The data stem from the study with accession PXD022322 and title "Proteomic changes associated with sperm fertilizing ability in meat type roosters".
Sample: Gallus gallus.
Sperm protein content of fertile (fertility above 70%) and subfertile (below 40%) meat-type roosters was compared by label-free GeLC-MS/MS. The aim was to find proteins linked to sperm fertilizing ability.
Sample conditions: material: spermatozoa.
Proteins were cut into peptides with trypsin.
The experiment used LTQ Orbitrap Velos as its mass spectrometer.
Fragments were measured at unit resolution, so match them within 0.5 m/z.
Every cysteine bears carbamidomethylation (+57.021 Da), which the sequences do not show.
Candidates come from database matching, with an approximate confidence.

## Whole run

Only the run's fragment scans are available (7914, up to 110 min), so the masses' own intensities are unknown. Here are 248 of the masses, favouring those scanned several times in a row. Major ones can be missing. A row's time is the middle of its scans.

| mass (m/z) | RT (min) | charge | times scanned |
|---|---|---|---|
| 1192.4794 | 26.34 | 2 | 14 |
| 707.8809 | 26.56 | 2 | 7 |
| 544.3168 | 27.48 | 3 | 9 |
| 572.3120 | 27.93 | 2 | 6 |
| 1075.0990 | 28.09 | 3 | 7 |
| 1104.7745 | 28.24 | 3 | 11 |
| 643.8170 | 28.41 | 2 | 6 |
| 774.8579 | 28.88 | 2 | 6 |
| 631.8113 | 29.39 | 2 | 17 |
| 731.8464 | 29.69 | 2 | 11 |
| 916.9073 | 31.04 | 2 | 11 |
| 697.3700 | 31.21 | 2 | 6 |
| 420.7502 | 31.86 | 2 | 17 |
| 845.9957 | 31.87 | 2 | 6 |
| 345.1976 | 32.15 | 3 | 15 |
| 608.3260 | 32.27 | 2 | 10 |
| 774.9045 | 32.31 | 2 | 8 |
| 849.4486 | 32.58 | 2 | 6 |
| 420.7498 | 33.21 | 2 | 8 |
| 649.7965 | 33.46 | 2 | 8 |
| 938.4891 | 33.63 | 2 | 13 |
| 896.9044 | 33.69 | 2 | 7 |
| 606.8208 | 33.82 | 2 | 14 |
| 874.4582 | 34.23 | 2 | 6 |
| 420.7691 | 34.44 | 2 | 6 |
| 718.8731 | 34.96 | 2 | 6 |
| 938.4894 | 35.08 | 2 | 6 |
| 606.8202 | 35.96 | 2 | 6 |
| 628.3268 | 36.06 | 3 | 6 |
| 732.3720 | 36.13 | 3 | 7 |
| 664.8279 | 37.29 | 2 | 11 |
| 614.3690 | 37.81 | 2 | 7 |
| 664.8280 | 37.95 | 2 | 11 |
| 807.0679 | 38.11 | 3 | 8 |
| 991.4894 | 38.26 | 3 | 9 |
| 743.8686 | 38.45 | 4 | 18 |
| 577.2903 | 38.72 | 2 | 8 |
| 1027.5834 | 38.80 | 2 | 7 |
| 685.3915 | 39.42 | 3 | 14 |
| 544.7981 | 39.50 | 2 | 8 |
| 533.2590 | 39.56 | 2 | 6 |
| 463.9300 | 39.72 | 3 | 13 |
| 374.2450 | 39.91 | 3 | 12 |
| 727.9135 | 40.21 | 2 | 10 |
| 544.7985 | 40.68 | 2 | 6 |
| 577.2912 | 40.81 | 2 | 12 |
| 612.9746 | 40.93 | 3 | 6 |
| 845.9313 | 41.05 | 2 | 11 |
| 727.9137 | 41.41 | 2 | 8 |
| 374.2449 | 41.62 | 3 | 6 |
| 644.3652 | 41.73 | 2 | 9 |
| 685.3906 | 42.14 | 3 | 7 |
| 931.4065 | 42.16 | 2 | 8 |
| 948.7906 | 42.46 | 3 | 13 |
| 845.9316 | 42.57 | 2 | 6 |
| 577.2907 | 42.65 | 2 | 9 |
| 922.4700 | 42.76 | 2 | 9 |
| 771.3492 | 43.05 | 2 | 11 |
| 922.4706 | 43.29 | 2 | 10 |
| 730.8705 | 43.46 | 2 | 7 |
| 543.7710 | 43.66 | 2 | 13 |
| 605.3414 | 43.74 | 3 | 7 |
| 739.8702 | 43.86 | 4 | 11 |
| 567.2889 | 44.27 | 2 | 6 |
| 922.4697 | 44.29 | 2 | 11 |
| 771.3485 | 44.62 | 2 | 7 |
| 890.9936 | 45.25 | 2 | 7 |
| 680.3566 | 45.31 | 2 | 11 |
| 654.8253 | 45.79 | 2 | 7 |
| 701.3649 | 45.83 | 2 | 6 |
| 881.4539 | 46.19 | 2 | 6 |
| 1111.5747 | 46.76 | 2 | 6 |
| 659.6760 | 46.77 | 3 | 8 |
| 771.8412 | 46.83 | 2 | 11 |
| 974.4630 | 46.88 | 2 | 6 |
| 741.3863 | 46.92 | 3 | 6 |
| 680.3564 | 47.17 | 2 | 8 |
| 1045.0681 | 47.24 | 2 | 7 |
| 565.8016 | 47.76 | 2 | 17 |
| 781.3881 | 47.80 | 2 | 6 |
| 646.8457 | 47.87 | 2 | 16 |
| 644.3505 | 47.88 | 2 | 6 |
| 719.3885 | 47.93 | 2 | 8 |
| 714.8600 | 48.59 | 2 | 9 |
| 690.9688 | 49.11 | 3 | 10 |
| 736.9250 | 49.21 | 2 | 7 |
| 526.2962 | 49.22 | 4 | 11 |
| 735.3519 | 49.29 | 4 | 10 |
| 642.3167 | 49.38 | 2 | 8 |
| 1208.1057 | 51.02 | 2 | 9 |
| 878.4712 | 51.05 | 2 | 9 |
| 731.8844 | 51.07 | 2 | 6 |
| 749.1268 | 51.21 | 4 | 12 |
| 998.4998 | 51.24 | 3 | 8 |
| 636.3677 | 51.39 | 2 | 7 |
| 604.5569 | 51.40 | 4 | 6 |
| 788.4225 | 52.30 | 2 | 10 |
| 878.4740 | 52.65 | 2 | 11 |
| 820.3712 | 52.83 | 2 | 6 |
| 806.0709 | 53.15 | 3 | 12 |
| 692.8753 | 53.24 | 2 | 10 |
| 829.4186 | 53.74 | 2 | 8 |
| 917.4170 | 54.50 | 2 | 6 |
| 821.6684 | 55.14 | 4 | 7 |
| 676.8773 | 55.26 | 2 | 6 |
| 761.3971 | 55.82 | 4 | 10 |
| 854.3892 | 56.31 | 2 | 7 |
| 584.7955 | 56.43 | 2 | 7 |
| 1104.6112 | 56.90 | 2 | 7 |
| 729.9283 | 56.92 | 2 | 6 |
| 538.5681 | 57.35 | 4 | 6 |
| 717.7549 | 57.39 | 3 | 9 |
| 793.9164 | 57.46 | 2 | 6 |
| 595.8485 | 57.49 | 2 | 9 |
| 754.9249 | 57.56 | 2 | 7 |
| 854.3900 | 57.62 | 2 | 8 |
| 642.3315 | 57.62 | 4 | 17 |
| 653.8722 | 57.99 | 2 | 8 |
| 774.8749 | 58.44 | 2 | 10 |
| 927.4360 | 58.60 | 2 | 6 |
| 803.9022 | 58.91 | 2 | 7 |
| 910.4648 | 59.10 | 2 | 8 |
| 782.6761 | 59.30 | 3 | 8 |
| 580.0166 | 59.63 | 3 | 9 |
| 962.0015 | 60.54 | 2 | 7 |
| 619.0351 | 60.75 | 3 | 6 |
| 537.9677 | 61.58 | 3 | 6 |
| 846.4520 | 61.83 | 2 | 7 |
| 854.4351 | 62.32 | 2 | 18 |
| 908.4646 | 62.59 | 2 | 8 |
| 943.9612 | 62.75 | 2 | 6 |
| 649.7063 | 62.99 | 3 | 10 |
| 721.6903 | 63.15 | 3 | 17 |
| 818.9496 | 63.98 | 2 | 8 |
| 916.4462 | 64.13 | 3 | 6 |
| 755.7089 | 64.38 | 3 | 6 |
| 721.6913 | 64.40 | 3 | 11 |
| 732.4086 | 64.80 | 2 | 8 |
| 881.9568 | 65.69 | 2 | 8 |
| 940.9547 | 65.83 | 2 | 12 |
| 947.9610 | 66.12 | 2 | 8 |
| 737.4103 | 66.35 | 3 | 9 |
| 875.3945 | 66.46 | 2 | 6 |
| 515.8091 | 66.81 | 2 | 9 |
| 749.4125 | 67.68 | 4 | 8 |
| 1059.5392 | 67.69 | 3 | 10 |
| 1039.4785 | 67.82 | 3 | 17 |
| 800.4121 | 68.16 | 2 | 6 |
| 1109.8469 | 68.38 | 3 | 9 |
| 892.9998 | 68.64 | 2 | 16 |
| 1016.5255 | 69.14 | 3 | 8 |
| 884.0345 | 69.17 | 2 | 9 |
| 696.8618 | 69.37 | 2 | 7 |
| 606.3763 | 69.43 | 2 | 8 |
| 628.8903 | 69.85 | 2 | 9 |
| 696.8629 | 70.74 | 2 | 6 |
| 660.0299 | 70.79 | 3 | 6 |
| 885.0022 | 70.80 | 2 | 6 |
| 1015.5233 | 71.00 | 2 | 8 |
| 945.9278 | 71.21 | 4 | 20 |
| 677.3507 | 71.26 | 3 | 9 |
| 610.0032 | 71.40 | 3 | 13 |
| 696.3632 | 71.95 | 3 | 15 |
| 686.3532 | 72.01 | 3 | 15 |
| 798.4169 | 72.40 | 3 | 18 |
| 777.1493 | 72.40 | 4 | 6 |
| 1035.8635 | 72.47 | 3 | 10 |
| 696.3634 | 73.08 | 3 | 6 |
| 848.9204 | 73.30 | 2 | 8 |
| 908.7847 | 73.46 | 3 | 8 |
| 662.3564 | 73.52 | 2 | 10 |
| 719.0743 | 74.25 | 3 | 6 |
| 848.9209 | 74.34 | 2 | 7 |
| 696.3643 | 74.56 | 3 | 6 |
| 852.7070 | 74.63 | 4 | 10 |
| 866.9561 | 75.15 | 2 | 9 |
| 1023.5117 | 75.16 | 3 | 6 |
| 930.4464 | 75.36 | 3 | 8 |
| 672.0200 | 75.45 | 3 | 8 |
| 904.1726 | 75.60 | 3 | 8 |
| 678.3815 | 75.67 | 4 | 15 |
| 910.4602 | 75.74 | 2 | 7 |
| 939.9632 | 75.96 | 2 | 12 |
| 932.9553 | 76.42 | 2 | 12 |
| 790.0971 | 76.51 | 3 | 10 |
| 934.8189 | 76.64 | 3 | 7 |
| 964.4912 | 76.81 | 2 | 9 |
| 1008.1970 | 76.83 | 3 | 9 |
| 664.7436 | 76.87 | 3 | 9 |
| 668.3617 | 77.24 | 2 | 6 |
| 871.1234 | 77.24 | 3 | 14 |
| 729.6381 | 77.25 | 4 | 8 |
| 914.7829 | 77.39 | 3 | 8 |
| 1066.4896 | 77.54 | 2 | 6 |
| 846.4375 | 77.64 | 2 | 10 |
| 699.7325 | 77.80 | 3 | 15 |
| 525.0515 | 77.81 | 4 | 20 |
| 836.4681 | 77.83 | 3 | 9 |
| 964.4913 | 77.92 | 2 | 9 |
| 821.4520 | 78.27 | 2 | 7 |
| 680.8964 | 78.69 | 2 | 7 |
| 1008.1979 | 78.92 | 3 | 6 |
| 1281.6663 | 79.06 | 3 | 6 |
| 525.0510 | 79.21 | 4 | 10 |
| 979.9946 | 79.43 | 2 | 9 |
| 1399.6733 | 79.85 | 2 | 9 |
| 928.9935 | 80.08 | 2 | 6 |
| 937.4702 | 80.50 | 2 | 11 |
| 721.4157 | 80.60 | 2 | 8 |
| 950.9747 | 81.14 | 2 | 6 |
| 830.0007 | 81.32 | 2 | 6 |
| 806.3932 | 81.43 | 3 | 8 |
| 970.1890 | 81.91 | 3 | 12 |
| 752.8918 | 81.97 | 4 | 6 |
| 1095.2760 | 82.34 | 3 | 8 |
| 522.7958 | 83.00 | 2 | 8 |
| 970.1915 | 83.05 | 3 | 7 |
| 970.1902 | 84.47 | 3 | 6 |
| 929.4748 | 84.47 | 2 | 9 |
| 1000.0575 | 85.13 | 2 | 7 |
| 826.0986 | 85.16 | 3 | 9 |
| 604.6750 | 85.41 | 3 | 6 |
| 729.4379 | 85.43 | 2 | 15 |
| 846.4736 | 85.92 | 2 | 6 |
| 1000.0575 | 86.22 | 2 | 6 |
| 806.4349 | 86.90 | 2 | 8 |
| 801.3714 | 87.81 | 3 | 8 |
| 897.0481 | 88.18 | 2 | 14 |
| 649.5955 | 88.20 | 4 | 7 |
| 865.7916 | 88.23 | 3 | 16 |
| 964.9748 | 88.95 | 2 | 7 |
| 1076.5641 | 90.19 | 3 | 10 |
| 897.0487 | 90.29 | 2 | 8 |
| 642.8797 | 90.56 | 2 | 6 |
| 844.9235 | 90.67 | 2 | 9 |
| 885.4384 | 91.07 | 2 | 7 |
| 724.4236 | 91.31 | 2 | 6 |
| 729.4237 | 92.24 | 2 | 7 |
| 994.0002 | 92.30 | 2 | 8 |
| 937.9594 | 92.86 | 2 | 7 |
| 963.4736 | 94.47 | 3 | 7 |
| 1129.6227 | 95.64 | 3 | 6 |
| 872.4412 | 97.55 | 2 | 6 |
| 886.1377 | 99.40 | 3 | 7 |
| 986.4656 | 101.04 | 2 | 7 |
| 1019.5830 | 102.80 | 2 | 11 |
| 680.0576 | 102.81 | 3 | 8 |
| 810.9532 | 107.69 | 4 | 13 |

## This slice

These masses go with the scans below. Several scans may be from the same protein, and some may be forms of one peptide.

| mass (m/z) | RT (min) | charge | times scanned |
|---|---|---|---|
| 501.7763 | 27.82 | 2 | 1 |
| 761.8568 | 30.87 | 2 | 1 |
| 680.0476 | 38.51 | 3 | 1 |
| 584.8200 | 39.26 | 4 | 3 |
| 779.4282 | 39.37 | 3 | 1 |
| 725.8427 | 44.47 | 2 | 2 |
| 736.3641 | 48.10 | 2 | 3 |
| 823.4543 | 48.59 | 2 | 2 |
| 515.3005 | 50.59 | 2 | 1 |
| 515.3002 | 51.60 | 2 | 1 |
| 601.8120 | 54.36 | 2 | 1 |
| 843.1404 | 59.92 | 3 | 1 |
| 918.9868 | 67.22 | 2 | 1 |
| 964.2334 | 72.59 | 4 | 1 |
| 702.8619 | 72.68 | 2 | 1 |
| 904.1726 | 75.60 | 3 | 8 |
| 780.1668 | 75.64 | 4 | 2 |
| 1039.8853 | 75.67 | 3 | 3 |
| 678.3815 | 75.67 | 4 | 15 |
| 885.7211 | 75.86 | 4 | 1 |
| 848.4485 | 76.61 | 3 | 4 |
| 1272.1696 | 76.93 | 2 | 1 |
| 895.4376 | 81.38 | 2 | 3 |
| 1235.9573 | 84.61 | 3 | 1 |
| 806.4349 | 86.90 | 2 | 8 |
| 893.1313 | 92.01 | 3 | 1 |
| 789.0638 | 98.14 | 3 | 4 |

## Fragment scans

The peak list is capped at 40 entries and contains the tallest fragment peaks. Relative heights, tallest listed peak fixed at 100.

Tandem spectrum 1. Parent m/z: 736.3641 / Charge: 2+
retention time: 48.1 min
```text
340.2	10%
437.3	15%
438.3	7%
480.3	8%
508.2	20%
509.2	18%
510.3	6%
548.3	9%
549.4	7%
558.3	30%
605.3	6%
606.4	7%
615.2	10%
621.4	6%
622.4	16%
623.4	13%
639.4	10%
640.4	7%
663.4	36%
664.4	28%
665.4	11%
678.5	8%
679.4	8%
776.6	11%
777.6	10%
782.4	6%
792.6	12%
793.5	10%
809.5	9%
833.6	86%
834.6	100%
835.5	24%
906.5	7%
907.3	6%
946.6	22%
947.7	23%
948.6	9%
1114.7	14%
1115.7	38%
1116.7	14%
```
Peak labels:
548.3 y4
663.4 y5
776.6 y6
833.6 y7
946.6 y8
1114.7 y10
615.2 y11++
639.4 b6
809.5 b8
340.2 b3-H2O
437.3 b4-H2O
508.2 b5-H2O
621.4 b6-H2O
622.4 b6-NH3
678.5 b7-H2O
679.4 b7-NH3
792.6 b8-NH3
906.5 b9-H2O
Best candidate: ENNPALGIDCLQK (0.99)

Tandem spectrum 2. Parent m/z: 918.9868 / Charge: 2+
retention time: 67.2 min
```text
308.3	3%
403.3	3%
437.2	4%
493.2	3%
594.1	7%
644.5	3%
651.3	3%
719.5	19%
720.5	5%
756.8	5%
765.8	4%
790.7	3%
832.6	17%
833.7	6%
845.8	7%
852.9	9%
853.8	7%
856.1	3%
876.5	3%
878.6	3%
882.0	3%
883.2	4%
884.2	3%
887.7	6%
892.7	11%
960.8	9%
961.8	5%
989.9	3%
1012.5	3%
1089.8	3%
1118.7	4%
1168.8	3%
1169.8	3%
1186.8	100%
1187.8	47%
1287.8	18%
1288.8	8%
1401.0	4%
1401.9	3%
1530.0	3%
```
Peak labels:
719.5 y7
832.6 y8
960.8 y9
1089.8 y10
1186.8 y11
594.1 y11++
1287.8 y12
1401.0 y13
1530.0 y14
845.8 y15++
308.3 b2
437.2 b3
651.3 b5
1118.7 b9
1168.8 y11-H2O
833.7 y8 isotope
961.8 y9 isotope
1187.8 y11 isotope
1288.8 y12 isotope
1401.9 y13 isotope
Best candidate: FCELTPEKLGFAGIVR (0.99)

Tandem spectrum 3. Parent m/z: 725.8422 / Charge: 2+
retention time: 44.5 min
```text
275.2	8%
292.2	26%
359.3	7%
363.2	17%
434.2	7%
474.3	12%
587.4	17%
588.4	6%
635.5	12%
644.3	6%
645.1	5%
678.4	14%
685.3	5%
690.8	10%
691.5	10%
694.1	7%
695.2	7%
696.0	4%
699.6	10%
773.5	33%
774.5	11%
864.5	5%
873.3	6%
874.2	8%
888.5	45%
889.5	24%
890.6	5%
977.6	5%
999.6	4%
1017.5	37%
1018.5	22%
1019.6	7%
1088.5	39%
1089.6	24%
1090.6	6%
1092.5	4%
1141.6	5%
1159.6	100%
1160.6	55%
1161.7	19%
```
Peak labels:
359.3 y3
474.3 y4
587.4 y5
773.5 y7
888.5 y8
1017.5 y9
1088.5 y10
1159.6 y11
644.3 y12++
292.2 b2
363.2 b3
434.2 b4
678.4 b6
864.5 b8
977.6 b9
1092.5 b10
999.6 y9-H2O
1141.6 y11-H2O
635.5 y12-H2O++
275.2 b2-NH3
588.4 y5 isotope
774.5 y7 isotope
889.5 y8 isotope
1018.5 y9 isotope
1089.6 y10 isotope
1160.6 y11 isotope
Best candidate: YQAAEDGELDLAR (0.99)

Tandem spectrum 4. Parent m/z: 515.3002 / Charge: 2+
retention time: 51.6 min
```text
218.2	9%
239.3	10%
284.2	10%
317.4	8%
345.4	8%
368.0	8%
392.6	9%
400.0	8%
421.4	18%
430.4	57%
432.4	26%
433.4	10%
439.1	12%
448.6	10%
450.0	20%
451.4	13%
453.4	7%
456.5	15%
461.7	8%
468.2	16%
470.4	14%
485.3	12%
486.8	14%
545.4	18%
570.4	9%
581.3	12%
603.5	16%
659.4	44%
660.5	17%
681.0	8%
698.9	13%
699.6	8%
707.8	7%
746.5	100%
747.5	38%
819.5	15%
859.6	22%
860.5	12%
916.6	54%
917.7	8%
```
Peak labels:
218.2 y2
317.4 y3
432.4 y4
545.4 y5
659.4 y6
746.5 y7
859.6 y8
430.4 y8++
916.6 y9
284.2 b3
485.3 b5
468.2 b5-NH3
581.3 b6-NH3
570.4 a6
433.4 y4 isotope
660.5 y6 isotope
747.5 y7 isotope
860.5 y8 isotope
917.7 y9 isotope
Best candidate: LGLSNLDVAK (0.99)

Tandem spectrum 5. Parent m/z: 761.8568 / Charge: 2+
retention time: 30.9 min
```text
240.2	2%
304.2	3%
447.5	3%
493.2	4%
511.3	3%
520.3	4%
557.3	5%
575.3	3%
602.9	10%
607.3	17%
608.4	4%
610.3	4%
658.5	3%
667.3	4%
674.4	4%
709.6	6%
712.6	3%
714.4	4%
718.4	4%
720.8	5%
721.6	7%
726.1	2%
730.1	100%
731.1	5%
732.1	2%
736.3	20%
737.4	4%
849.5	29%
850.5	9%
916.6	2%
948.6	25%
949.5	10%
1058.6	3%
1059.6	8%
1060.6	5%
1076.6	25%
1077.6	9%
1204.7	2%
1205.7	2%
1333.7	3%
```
Peak labels:
304.2 y2
520.3 y4
607.3 y5
736.3 y6
849.5 y7
948.6 y8
1076.6 y9
1204.7 y10
602.9 y10++
1333.7 y11
667.3 y11++
447.5 b3
575.3 b4
674.4 b5
916.6 b7
610.3 b10++
718.4 y6-H2O
1058.6 y9-H2O
1059.6 y9-NH3
658.5 y11-H2O++
557.3 b4-H2O
608.4 y5 isotope
737.4 y6 isotope
850.5 y7 isotope
949.5 y8 isotope
1060.6 y9-NH3 isotope
1077.6 y9 isotope
Best candidate: (+42.01)-M(+15.99)EKQVLESSEER (0.99)

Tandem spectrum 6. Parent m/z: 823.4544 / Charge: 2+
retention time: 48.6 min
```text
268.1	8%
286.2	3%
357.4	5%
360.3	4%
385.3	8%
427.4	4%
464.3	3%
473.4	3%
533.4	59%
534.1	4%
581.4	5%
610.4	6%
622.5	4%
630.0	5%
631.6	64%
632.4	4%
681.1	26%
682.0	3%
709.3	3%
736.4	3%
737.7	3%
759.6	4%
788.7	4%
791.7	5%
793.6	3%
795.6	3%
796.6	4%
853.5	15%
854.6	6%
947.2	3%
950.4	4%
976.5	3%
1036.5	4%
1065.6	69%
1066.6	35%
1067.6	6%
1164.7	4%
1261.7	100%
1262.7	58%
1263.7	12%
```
Peak labels:
360.3 y3
473.4 y4
610.4 y5
709.3 y6
796.6 y7
853.5 y8
427.4 y8++
1065.6 y10
533.4 y10++
1164.7 y11
1261.7 y12
631.6 y12++
681.1 y13++
385.3 b4
581.4 b6
793.6 b8
1036.5 b11
736.4 b15++
950.4 y9-H2O
268.1 b3-H2O
464.3 b5-H2O
357.4 a4
854.6 y8 isotope
1066.6 y10 isotope
1262.7 y12 isotope
Best candidate: ATIVPVPDGSVHIGQR (0.99)

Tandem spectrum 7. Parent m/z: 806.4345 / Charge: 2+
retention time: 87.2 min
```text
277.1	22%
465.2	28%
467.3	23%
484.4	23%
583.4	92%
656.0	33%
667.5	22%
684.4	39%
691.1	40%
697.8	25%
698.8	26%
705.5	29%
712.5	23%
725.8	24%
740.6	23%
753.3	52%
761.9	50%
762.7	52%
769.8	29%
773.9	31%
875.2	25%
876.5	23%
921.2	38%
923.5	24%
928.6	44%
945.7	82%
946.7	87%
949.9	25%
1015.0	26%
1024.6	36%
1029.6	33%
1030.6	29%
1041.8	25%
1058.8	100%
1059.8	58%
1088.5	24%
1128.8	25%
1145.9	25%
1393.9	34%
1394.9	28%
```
Peak labels:
467.3 y4
928.6 y8
1029.6 y9
484.4 b4
583.4 b5
684.4 b6
945.7 b8
1058.8 b9
1145.9 b10
1393.9 b12
697.8 b12++
1041.8 b9-NH3
667.5 y6 or b6-NH3
1128.8 y10 or b10-NH3
1059.8 b9 isotope
1394.9 b12 isotope
Best candidate: LKEIVTNFLSTFEA (0.99)

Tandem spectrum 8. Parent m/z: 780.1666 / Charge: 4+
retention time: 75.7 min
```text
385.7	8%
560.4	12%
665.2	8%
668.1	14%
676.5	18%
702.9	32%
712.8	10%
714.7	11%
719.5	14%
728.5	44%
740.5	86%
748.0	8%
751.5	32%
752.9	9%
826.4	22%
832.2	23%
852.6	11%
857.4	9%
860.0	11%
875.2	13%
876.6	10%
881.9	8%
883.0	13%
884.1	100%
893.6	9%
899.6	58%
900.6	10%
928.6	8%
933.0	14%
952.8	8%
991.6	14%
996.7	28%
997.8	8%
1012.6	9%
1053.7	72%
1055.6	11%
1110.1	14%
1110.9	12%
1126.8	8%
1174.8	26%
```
Peak labels:
560.4 y5
385.7 y7++
899.6 y8
1012.6 y9
1126.8 y10
676.5 y12++
832.2 y15++
728.5 b13++
826.4 b15++
884.1 b16++
996.7 b18++
1053.7 b19++
702.9 b19+++
1110.1 b20++
740.5 b20+++
1174.8 b21++
991.6 a9 or b27+++
900.6 y8 isotope
Best candidate: IAVEHLDKISDSFPVDPQNIEPLIQTAK (0.90)

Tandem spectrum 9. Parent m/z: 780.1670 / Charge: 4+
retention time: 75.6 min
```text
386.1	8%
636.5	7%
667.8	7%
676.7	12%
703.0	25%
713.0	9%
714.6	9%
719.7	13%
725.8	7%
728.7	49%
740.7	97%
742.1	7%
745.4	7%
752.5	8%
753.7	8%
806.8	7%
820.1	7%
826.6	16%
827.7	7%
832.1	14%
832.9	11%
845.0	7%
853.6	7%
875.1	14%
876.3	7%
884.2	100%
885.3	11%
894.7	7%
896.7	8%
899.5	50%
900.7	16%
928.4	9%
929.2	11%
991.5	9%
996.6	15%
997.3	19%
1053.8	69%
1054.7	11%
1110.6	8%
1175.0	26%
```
Same precursor as scan 8 and at about the same time. Recurring here: scan 8's b19++, b19+++, b20+++, b21++, y7++, y8, y12++ and y15++.
Peak labels:
386.1 y7++
899.5 y8
676.7 y12++
832.1 y15++
728.7 b13++
826.6 b15++
884.2 b16++
996.6 b18++
1053.8 b19++
703.0 b19+++
740.7 b20+++
1175.0 b21++
853.6 b23+++
752.5 y7-H2O
875.1 b16-H2O++
896.7 y16-H2O++ or y24-H2O+++
991.5 b27+++ or a9
900.7 y8 isotope
Best candidate: IAVEHLDKISDSFPVDPQNIEPLIQTAK (0.90)

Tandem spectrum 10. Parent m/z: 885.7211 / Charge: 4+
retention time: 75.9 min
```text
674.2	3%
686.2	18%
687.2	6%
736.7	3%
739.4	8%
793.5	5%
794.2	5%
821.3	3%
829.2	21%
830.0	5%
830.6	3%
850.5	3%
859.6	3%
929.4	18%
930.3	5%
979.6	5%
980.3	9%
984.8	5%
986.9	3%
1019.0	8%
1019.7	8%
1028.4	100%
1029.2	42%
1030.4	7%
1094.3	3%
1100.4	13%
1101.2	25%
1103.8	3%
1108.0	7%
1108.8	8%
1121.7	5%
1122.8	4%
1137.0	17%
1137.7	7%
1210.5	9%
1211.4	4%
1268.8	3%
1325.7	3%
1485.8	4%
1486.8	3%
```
Peak labels:
793.5 y14++
829.2 y15++
929.4 y17++
979.6 y18++
1028.4 y19++
1108.0 y20++
739.4 y20+++
1210.5 y22++
1100.4 y31+++
1121.7 b11
1268.8 b12
1325.7 b13
1485.8 b14
1103.8 b11-H2O
1137.0 y21++ or y32-H2O+++
1122.8 b11 isotope
1486.8 b14 isotope
Best candidate: LKPPFPADVGVFGCPTTVANVETVAVAPTICRR (0.90)

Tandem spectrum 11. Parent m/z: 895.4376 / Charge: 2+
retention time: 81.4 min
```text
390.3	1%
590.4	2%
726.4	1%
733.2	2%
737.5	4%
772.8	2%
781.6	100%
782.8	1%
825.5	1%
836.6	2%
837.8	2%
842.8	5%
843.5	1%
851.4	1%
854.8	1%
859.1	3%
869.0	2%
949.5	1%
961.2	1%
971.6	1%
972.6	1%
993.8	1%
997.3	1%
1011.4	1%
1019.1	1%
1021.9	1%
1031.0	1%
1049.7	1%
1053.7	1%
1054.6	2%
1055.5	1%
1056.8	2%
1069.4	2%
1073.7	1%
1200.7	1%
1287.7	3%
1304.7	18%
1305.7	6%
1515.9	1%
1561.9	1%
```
Peak labels:
390.3 y3
590.4 y5
737.5 y6
836.6 y7
1304.7 y11
781.6 y13++
1287.7 y11-NH3
1305.7 y11 isotope
Best candidate: DIPCPEELVFTVDQK (0.99)

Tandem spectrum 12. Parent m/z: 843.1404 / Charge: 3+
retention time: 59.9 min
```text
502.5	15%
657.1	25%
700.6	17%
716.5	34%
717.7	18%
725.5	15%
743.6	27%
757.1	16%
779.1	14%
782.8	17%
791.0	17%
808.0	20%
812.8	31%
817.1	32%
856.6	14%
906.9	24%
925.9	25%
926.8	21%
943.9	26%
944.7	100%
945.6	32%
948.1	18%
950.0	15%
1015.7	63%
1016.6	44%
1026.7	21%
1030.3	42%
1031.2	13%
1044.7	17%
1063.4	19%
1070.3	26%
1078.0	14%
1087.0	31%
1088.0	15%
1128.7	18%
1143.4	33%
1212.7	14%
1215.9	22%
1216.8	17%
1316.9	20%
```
Peak labels:
502.5 y4
716.5 y6
944.7 y8
1015.7 y9
1128.7 y10
1215.9 y11
1316.9 y12
1030.3 y19++
1087.0 y20++
1143.4 y21++
1026.7 b9
657.1 b12++
700.6 b13++
757.1 b14++
906.9 b17++
1070.3 b20++
717.7 y6 isotope
945.6 y8 isotope
1016.6 y9 isotope
1216.8 y11 isotope
Best candidate: ELIIGDRQTGKTSIAIDTIINQK (0.99)

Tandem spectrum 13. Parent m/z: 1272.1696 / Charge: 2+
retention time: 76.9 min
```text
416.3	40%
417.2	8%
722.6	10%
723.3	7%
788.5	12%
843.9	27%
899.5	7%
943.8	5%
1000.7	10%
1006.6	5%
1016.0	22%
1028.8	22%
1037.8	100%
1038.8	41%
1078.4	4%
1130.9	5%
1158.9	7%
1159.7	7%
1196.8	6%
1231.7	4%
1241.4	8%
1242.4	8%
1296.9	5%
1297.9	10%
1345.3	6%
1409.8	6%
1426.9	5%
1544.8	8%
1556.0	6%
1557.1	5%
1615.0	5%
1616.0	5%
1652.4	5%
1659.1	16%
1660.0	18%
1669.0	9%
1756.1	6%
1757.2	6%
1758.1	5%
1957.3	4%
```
Peak labels:
416.3 y4
788.5 y8
1000.7 y10
722.6 y14++
843.9 y16++
1037.8 y20++
1130.9 y22++
1756.1 b17
1196.8 y12-NH3
1296.9 y13-H2O
1297.9 y13-NH3
1426.9 y14-NH3
1556.0 y15-NH3
1669.0 y16-NH3
1028.8 y20-H2O++
1615.0 a16
417.2 y4 isotope
1557.1 y15-NH3 isotope
1757.2 b17 isotope
Best candidate: ILGADTSAELEETGRVLSIGDGIAR (0.90)

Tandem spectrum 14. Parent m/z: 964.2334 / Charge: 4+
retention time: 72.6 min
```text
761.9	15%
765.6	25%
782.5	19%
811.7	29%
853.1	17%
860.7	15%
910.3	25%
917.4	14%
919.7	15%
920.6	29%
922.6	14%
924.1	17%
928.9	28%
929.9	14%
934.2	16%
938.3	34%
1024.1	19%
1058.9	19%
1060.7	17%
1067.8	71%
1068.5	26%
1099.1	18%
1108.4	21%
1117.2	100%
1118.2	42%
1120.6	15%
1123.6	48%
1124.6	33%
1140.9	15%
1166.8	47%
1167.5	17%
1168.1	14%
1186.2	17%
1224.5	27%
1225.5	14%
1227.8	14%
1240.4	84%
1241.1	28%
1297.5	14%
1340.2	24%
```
Peak labels:
782.5 y6
1123.6 y9
1224.5 y10
1024.1 y18++
1067.8 y19++
1117.2 y20++
1166.8 y21++
1240.4 y22++
1340.2 y24++
1186.2 y31+++
919.7 b8
811.7 b14++
1124.6 y9 isotope
1225.5 y10 isotope
Best candidate: NLAHLEKIQQSLFVVSLDDSSPHATPEDYTEITR (0.90)

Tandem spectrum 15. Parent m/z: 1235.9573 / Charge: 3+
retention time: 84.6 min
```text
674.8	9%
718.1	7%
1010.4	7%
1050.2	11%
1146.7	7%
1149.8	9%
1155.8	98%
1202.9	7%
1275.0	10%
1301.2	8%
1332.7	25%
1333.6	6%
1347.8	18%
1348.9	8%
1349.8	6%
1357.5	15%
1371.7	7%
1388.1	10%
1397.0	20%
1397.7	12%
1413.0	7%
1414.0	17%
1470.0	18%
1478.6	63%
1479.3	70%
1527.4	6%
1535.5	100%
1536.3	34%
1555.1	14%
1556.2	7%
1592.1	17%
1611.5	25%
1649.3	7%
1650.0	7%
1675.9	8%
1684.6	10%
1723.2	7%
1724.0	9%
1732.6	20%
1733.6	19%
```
Peak labels:
1347.8 y12
674.8 y12++
718.1 y13++
1275.0 y22++
1397.0 y24++
1478.6 y25++
1732.6 y30++
1397.7 b12-H2O
1388.1 y24-H2O++ or y24-NH3++
1348.9 y12 isotope
Best candidate: EIPANIIYEDEQCLAFHDISPQAPTHFLVIPK (0.60)

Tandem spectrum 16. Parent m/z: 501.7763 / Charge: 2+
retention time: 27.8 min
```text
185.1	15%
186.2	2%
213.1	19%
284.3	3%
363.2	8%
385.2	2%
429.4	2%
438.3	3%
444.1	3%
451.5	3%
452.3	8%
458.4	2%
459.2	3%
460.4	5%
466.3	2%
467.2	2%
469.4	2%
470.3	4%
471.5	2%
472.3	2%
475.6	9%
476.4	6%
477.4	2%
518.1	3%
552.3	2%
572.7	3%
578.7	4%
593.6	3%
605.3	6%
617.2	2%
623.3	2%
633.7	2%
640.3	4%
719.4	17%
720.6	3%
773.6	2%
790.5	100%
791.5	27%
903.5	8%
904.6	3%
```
Peak labels:
363.2 y3
605.3 y5
719.4 y6
790.5 y7
903.5 y8
452.3 y8++
213.1 b2
284.3 b3
640.3 b6
458.4 y4-H2O
623.3 b6-NH3
185.1 a2
720.6 y6 isotope
791.5 y7 isotope
904.6 y8 isotope
Best candidate: VLANEISEK (0.99)

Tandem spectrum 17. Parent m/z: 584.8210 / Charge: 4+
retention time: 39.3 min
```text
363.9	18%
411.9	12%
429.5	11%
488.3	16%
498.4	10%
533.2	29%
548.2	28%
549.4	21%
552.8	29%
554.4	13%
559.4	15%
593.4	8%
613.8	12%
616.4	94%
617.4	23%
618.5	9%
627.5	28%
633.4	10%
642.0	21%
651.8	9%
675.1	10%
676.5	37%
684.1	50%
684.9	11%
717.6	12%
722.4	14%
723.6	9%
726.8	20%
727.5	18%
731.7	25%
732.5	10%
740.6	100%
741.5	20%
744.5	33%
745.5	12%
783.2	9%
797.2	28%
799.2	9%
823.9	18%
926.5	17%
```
Peak labels:
488.3 y4
559.4 y5
616.4 y6
744.5 y7
429.5 y8++
642.0 y12++
799.2 y15++
498.4 b4
926.5 b8
627.5 b11++
684.1 b12++
740.6 b13++
797.2 b14++
722.4 b6-H2O
675.1 b12-H2O++
593.4 b5-H2O or b16+++
617.4 y6 isotope
745.5 y7 isotope
Best candidate: ERPDLEGEKQALILQGAANKR (0.99)

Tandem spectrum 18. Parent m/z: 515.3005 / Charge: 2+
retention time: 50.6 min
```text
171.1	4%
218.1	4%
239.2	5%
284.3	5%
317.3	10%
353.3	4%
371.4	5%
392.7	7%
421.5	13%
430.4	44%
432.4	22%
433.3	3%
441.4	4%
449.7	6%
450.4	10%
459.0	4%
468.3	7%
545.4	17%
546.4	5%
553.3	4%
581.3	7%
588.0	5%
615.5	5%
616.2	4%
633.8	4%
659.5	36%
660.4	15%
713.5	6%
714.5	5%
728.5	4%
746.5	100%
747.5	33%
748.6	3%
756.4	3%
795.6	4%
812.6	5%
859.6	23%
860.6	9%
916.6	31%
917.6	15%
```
The same precursor as scan 4. Recurring here: scan 4's y3, y4, y5, y6, y7, y8, y8++ and y9.
Peak labels:
218.1 y2
317.3 y3
432.4 y4
545.4 y5
659.5 y6
746.5 y7
859.6 y8
430.4 y8++
916.6 y9
459.0 y9++
171.1 b2
284.3 b3
371.4 b4
713.5 b7
812.6 b8
728.5 y7-H2O
421.5 y8-H2O++
353.3 b4-H2O
468.3 b5-NH3
795.6 b8-NH3
433.3 y4 isotope
546.4 y5 isotope
660.4 y6 isotope
747.5 y7 isotope
860.6 y8 isotope
917.6 y9 isotope
Best candidate: LGLSNLDVAK (0.99)

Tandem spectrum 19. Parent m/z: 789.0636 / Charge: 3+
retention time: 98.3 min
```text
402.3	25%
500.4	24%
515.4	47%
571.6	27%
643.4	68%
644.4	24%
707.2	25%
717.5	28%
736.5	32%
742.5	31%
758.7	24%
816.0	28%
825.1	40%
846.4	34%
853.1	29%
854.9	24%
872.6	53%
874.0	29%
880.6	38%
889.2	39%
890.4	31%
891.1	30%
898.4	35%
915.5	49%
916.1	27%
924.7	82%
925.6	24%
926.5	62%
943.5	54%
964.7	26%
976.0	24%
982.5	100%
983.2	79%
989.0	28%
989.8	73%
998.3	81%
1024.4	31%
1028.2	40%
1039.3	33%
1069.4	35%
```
Peak labels:
402.3 y3
515.4 y4
643.4 y5
872.6 y7
943.5 y8
825.1 y15++
889.2 y16++
924.7 y17++
998.3 y18++
1069.4 y20++
717.5 b7
982.5 b19++
1039.3 b20++
816.0 y15-H2O++
500.4 b5-H2O
853.1 b17-H2O++
644.4 y5 isotope
Best candidate: EVAAFAQFGSDLDAATQQLLNR (0.90)

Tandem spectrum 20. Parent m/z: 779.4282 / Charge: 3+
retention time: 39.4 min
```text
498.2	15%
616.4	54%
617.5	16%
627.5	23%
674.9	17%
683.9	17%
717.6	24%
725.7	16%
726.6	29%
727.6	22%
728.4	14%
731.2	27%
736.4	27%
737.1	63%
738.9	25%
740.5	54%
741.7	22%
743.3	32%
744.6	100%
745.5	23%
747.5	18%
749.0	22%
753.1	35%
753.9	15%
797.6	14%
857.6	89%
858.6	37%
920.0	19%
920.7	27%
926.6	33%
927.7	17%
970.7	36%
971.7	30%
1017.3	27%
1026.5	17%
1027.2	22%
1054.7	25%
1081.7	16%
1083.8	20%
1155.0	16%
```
Same neutral mass as scan 17, at another charge and at about the same time. Recurring here: scan 17's b4, b8, b11++, b12++, y6 and y7.
Peak labels:
616.4 y6
744.6 y7
857.6 y8
970.7 y9
1083.8 y10
920.0 y17++
498.2 b4
926.6 b8
1054.7 b9
627.5 b11++
683.9 b12++
1081.7 b20++
740.5 b13++ or b6
1026.5 y19++ or a9
617.5 y6 isotope
745.5 y7 isotope
858.6 y8 isotope
927.7 b8 isotope
Best candidate: ERPDLEGEKQALILQGAANKR (0.99)

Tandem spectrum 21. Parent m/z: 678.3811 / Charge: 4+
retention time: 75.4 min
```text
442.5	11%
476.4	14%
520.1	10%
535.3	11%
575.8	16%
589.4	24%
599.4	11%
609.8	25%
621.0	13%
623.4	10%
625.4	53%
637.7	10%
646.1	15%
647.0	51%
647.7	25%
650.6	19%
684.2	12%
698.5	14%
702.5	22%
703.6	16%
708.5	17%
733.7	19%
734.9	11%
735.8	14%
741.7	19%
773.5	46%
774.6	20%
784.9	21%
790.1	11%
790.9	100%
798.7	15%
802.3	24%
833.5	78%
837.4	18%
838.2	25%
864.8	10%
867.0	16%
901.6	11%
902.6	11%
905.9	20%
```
Peak labels:
476.4 y4
589.4 y5
702.5 y6
773.5 y7
901.6 y8
684.2 y12++
733.7 y13++
802.3 y14++
623.4 b11++
905.9 b16++
647.0 b17+++
837.4 y15++ or b15++
774.6 y7 isotope
Best candidate: ITKFESAFLAHVLSQHQALLSTIR (0.99)

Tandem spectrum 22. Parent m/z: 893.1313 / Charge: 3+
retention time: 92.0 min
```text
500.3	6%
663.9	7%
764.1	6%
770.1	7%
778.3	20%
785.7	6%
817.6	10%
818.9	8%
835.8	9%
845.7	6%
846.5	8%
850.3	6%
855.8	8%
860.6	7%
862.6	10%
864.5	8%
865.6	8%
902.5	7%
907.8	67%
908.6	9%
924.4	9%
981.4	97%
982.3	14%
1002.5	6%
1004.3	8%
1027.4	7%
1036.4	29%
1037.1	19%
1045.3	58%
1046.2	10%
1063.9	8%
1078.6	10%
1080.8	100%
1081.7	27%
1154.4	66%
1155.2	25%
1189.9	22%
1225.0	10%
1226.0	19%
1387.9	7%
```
Relative to scan 19, the neutral mass is about 312.20 Da heavier. Shifted by that mass, divided by the ion's charge: scan 19's y15++ to 981.4 (y18++ here), y16++ to 1045.3 (y19++ here), y17++ to 1080.8 (y20++ here), y18++ to 1154.4 (y21++ here), y20++ to 1225.0 (y23++ here).
Peak labels:
663.9 y12++
778.3 y14++
835.8 y15++
907.8 y17++
981.4 y18++
1045.3 y19++
1080.8 y20++
1154.4 y21++
1189.9 y22++
1225.0 y23++
850.3 y24+++
864.5 b8
500.3 b5-H2O
846.5 b8-H2O
Best candidate: EVAAFAQFGSDLDAATQQLLNRGVR (0.90)

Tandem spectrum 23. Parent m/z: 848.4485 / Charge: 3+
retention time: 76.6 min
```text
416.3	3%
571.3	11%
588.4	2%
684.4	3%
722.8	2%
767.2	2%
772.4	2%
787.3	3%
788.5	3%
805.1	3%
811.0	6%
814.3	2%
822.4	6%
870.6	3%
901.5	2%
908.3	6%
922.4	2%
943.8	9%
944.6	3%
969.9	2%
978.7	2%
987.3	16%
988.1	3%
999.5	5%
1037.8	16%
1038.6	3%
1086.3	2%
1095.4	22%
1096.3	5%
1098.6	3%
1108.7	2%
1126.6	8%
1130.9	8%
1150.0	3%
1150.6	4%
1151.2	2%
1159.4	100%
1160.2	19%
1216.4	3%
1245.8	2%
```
Same neutral mass as scan 13, at another charge and at about the same time. Shared peaks include scan 13's y4, y8, y20++ and y22++.
Peak labels:
416.3 y4
588.4 y6
788.5 y8
901.5 y9
787.3 y15++
908.3 y17++
943.8 y18++
987.3 y19++
1037.8 y20++
1095.4 y21++
1130.9 y22++
1159.4 y23++
571.3 b6
684.4 y7-NH3
Best candidate: ILGADTSAELEETGRVLSIGDGIAR (0.99)

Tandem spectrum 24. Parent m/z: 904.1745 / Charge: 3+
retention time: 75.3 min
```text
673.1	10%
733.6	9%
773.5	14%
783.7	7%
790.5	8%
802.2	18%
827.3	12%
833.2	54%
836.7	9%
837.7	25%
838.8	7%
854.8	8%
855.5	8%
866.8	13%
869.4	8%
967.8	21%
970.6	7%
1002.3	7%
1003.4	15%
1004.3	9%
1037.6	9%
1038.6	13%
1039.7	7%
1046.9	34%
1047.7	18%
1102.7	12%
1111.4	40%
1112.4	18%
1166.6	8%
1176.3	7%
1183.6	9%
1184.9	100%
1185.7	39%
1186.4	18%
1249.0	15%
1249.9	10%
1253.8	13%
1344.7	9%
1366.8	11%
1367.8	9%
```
The same neutral mass as scan 21, in a different charge state and at about the same time. The peaks in common include scan 21's y7, y13++ and y14++.
Peak labels:
773.5 y7
1038.6 y9
1166.6 y10
1253.8 y11
1366.8 y12
733.6 y13++
802.2 y14++
837.7 y15++
967.8 y17++
1003.4 y18++
1046.9 y19++
1111.4 y20++
1184.9 y21++
790.5 y21+++
1249.0 y22++
833.2 y22+++
866.8 y23+++
1037.6 b9
1344.7 b12
673.1 b12++
1039.7 y9 isotope
1367.8 y12 isotope
Best candidate: ITKFESAFLAHVLSQHQALLSTIR (0.99)

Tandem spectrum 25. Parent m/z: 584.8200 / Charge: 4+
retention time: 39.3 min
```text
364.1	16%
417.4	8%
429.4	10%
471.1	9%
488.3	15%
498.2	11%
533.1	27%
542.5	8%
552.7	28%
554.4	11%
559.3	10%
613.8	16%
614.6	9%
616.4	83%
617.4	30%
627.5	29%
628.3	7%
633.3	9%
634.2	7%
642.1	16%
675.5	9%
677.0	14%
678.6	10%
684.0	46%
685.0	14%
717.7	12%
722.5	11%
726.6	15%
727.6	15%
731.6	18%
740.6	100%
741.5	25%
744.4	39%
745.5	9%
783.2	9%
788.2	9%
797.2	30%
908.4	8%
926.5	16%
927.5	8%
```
Same precursor as scan 17 and at about the same time. Recurring here: that scan's b13++, b14++, y4, y5, y6, y7, y8++ and y12++.
Peak labels:
417.4 y3
488.3 y4
559.3 y5
616.4 y6
744.4 y7
429.4 y8++
542.5 y10++
642.1 y12++
498.2 b4
926.5 b8
627.5 b11++
684.0 b12++
740.6 b13++
797.2 b14++
908.4 b8-H2O
731.6 b13-H2O++
788.2 b14-H2O++
617.4 y6 isotope
745.5 y7 isotope
927.5 b8 isotope
Best candidate: ERPDLEGEKQALILQGAANKR (0.99)

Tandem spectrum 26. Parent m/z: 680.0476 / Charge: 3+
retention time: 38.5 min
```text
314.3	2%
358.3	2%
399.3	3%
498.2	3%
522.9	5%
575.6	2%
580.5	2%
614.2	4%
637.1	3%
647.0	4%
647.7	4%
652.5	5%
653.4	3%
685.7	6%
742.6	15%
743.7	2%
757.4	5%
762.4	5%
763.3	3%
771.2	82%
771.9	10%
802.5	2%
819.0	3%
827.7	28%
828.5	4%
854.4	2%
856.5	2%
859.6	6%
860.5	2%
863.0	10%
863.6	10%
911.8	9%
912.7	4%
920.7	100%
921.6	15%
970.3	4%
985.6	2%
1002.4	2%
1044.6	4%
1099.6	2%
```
Peak labels:
802.5 y7
859.6 y8
1044.6 y10
522.9 y10++
580.5 y11++
637.1 y12++
685.7 y13++
742.6 y14++
771.2 y15++
827.7 y16++
863.0 y17++
920.7 y18++
314.3 b3
498.2 b5
911.8 y18-H2O++
860.5 y8 isotope
Best candidate: VVDALGNPIDGKGPITSKTR (0.99)

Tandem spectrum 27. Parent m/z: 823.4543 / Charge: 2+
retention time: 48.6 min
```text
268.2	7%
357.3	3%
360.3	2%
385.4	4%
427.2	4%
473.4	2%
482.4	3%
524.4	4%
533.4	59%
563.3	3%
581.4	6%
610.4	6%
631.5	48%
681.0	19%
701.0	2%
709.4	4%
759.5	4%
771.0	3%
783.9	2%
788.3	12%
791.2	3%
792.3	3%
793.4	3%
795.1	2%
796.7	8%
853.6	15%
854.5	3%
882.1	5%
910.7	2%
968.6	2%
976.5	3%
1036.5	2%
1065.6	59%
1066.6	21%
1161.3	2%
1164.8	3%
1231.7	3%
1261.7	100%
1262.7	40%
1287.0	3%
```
Same precursor as scan 6 and at about the same time. Recurring here: that scan's y8, y8++, y10, y10++, y11, y12, y12++ and y13++.
Peak labels:
360.3 y3
473.4 y4
610.4 y5
709.4 y6
796.7 y7
853.6 y8
427.2 y8++
968.6 y9
1065.6 y10
533.4 y10++
1164.8 y11
1261.7 y12
631.5 y12++
681.0 y13++
788.3 y15++
385.4 b4
482.4 b5
581.4 b6
793.4 b8
1036.5 b11
268.2 b3-H2O
563.3 b6-H2O
357.3 a4
854.5 y8 isotope
1066.6 y10 isotope
1262.7 y12 isotope
Best candidate: ATIVPVPDGSVHIGQR (0.99)

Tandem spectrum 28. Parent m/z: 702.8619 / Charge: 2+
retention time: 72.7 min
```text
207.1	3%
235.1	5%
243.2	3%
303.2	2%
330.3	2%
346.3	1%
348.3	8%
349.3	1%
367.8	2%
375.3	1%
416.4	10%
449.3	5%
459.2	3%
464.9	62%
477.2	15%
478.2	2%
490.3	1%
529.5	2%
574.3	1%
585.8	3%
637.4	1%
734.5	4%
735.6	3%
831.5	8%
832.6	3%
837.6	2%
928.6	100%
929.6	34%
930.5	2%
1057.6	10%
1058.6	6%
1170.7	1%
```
Peak labels:
375.3 y3
490.3 y4
637.4 y5
734.5 y6
831.5 y7
416.4 y7++
928.6 y8
464.9 y8++
1057.6 y9
529.5 y9++
585.8 y10++
235.1 b2
348.3 b3
477.2 b4
330.3 b3-H2O
459.2 b4-H2O
207.1 a2
449.3 a4
478.2 b4 isotope
735.6 y6 isotope
832.6 y7 isotope
929.6 y8 isotope
1058.6 y9 isotope
Best candidate: SFIEPPPFDLSR (0.99)

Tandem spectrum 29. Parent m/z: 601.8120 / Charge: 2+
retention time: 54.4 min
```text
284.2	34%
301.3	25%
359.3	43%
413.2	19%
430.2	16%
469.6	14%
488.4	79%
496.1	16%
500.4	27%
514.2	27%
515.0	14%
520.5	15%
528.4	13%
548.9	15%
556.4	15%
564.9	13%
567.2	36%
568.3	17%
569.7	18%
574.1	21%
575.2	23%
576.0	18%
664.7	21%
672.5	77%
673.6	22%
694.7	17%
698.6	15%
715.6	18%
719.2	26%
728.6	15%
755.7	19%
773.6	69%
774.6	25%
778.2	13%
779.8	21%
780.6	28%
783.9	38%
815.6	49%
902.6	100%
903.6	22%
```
Peak labels:
359.3 y3
488.4 y4
672.5 y6
773.6 y7
902.6 y8
430.2 b3
284.2 b2-NH3
413.2 b3-NH3
301.3 b2 or y5++
673.6 y6 isotope
774.6 y7 isotope
903.6 y8 isotope
Best candidate: WNETALELAR (0.99)

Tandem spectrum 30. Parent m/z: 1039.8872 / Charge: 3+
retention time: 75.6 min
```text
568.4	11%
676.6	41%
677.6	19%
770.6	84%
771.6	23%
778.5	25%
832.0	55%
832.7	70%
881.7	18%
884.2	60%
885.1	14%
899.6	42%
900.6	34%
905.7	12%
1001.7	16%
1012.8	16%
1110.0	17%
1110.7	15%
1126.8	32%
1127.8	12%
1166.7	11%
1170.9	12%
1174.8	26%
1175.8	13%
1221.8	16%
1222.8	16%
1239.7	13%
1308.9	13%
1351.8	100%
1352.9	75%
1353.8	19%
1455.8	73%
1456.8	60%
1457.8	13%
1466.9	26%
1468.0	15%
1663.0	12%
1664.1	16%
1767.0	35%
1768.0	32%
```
Same neutral mass as scan 9, at another charge and at about the same time. The peaks in common include that scan's b16++, b21++, y8, y12++ and y15++.
Peak labels:
770.6 y7
899.6 y8
1012.8 y9
1126.8 y10
1351.8 y12
676.6 y12++
1466.9 y13
1663.0 y15
832.0 y15++
905.7 y16++
1170.9 y21++
778.5 b7
1221.8 b11
1308.9 b12
1455.8 b13
1767.0 b16
884.2 b16++
1110.0 b20++
1174.8 b21++
881.7 y8-H2O
1001.7 b9-H2O
771.6 y7 isotope
1127.8 y10 isotope
1352.9 y12 isotope
1456.8 b13 isotope
1468.0 y13 isotope
1768.0 b16 isotope
Best candidate: IAVEHLDKISDSFPVDPQNIEPLIQTAK (0.90)

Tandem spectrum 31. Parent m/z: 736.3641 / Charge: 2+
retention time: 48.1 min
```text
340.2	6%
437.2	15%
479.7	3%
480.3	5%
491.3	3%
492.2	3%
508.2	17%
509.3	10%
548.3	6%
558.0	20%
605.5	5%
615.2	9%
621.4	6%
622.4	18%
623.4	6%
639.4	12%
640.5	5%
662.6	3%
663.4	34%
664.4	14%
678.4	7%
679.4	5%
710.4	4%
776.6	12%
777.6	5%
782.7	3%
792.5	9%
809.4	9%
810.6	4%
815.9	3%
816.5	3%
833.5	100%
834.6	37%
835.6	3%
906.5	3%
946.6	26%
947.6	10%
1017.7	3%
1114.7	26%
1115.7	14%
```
Same precursor as scan 1 and at about the same time. Recurring here: scan 1's b8, y4, y5, y6, y7, y8, y10 and y11++.
Peak labels:
548.3 y4
663.4 y5
776.6 y6
833.5 y7
946.6 y8
1017.7 y9
1114.7 y10
558.0 y10++
615.2 y11++
639.4 b6
809.4 b8
816.5 y7-NH3
340.2 b3-H2O
437.2 b4-H2O
508.2 b5-H2O
621.4 b6-H2O
622.4 b6-NH3
678.4 b7-H2O
792.5 b8-NH3
906.5 b9-H2O
623.4 b6-NH3 isotope
640.5 b6 isotope
664.4 y5 isotope
777.6 y6 isotope
810.6 b8 isotope
834.6 y7 isotope
947.6 y8 isotope
1115.7 y10 isotope
Best candidate: ENNPALGIDCLQK (0.99)

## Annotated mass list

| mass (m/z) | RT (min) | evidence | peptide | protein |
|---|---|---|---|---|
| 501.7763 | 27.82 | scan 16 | VLANEISEK | DNAH7 |
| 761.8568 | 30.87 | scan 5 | (+42.01)-M(+15.99)EKQVLESSEER | CROT |
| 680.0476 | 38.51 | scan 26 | VVDALGNPIDGKGPITSKTR | ATP5F1AZ |
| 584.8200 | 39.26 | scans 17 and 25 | ERPDLEGEKQALILQGAANKR | DNAH7 |
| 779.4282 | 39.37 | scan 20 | ERPDLEGEKQALILQGAANKR | DNAH7 |
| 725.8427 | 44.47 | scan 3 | YQAAEDGELDLAR | Acyl-coenzyme A thioesterase 1 (A0A8V0ZG55) |
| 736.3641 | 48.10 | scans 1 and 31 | ENNPALGIDCLQK | CCT5 |
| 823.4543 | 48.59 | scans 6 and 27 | ATIVPVPDGSVHIGQR | ASTL |
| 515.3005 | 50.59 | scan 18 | LGLSNLDVAK | ASTL |
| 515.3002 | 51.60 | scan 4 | LGLSNLDVAK | ASTL |
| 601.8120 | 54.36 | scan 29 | WNETALELAR | DNAH7 |
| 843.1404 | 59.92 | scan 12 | ELIIGDRQTGKTSIAIDTIINQK | ATP5F1AZ |
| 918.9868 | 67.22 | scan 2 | FCELTPEKLGFAGIVR | CCT5 |
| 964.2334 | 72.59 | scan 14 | NLAHLEKIQQSLFVVSLDDSSPHATPEDYTEITR | CROT |
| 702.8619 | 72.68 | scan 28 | SFIEPPPFDLSR | DNAH7 |
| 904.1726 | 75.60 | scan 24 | ITKFESAFLAHVLSQHQALLSTIR | ATP5F1AZ |
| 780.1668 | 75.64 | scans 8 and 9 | IAVEHLDKISDSFPVDPQNIEPLIQTAK | CCT5 |
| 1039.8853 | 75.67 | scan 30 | IAVEHLDKISDSFPVDPQNIEPLIQTAK | CCT5 |
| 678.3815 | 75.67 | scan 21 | ITKFESAFLAHVLSQHQALLSTIR | ATP5F1AZ |
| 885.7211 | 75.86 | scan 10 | LKPPFPADVGVFGCPTTVANVETVAVAPTICRR | NDUFV1 |
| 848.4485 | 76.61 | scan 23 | ILGADTSAELEETGRVLSIGDGIAR | ATP5F1AZ |
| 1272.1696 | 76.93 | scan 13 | ILGADTSAELEETGRVLSIGDGIAR | ATP5F1AZ |
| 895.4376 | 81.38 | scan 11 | DIPCPEELVFTVDQK | CROT |
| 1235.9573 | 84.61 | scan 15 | EIPANIIYEDEQCLAFHDISPQAPTHFLVIPK (uncertain) | chPKCI, if the peptide is right |
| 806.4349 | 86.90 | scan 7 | LKEIVTNFLSTFEA | ATP5F1AZ |
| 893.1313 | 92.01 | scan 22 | EVAAFAQFGSDLDAATQQLLNRGVR | ATP5F1AZ |
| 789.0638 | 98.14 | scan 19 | EVAAFAQFGSDLDAATQQLLNR | ATP5F1AZ |

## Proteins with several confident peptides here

- Scans 1, 2, 8, 9, 30 and 31: 3 peptides of T-complex protein 1 subunit epsilon (CCT5, Q5F411). These scans cover residues 143-170, 345-360 and 484-496 of its 541 residues.
- Scans 4, 6, 18 and 27: 2 peptides of Astacin-like metalloendopeptidase (ASTL, P0DJJ2). These scans cover residues 252-277 of its 409 residues.
- Scans 5, 11 and 14: 3 peptides of Peroxisomal carnitine O-octanoyltransferase (CROT, A0A8V0XIT0). These scans cover residues 1-12, 262-295 and 361-375 of its 612 residues.
- Scans 7, 12, 13, 19, 21, 22, 23, 24 and 26: 7 peptides of ATP synthase subunit alpha (ATP5F1AZ, A0A1D5PN54). These scans cover residues 59-83, 150-169, 208-230, 442-466, 504-527 and 540-553 of its 553 residues.
- Scans 16, 17, 20, 25, 28 and 29: 4 peptides of Dynein axonemal heavy chain 7 (DNAH7, A0A8V0Y8G8). These scans cover residues 2870-2879, 3102-3122, 3157-3165 and 3388-3399 of its 4004 residues.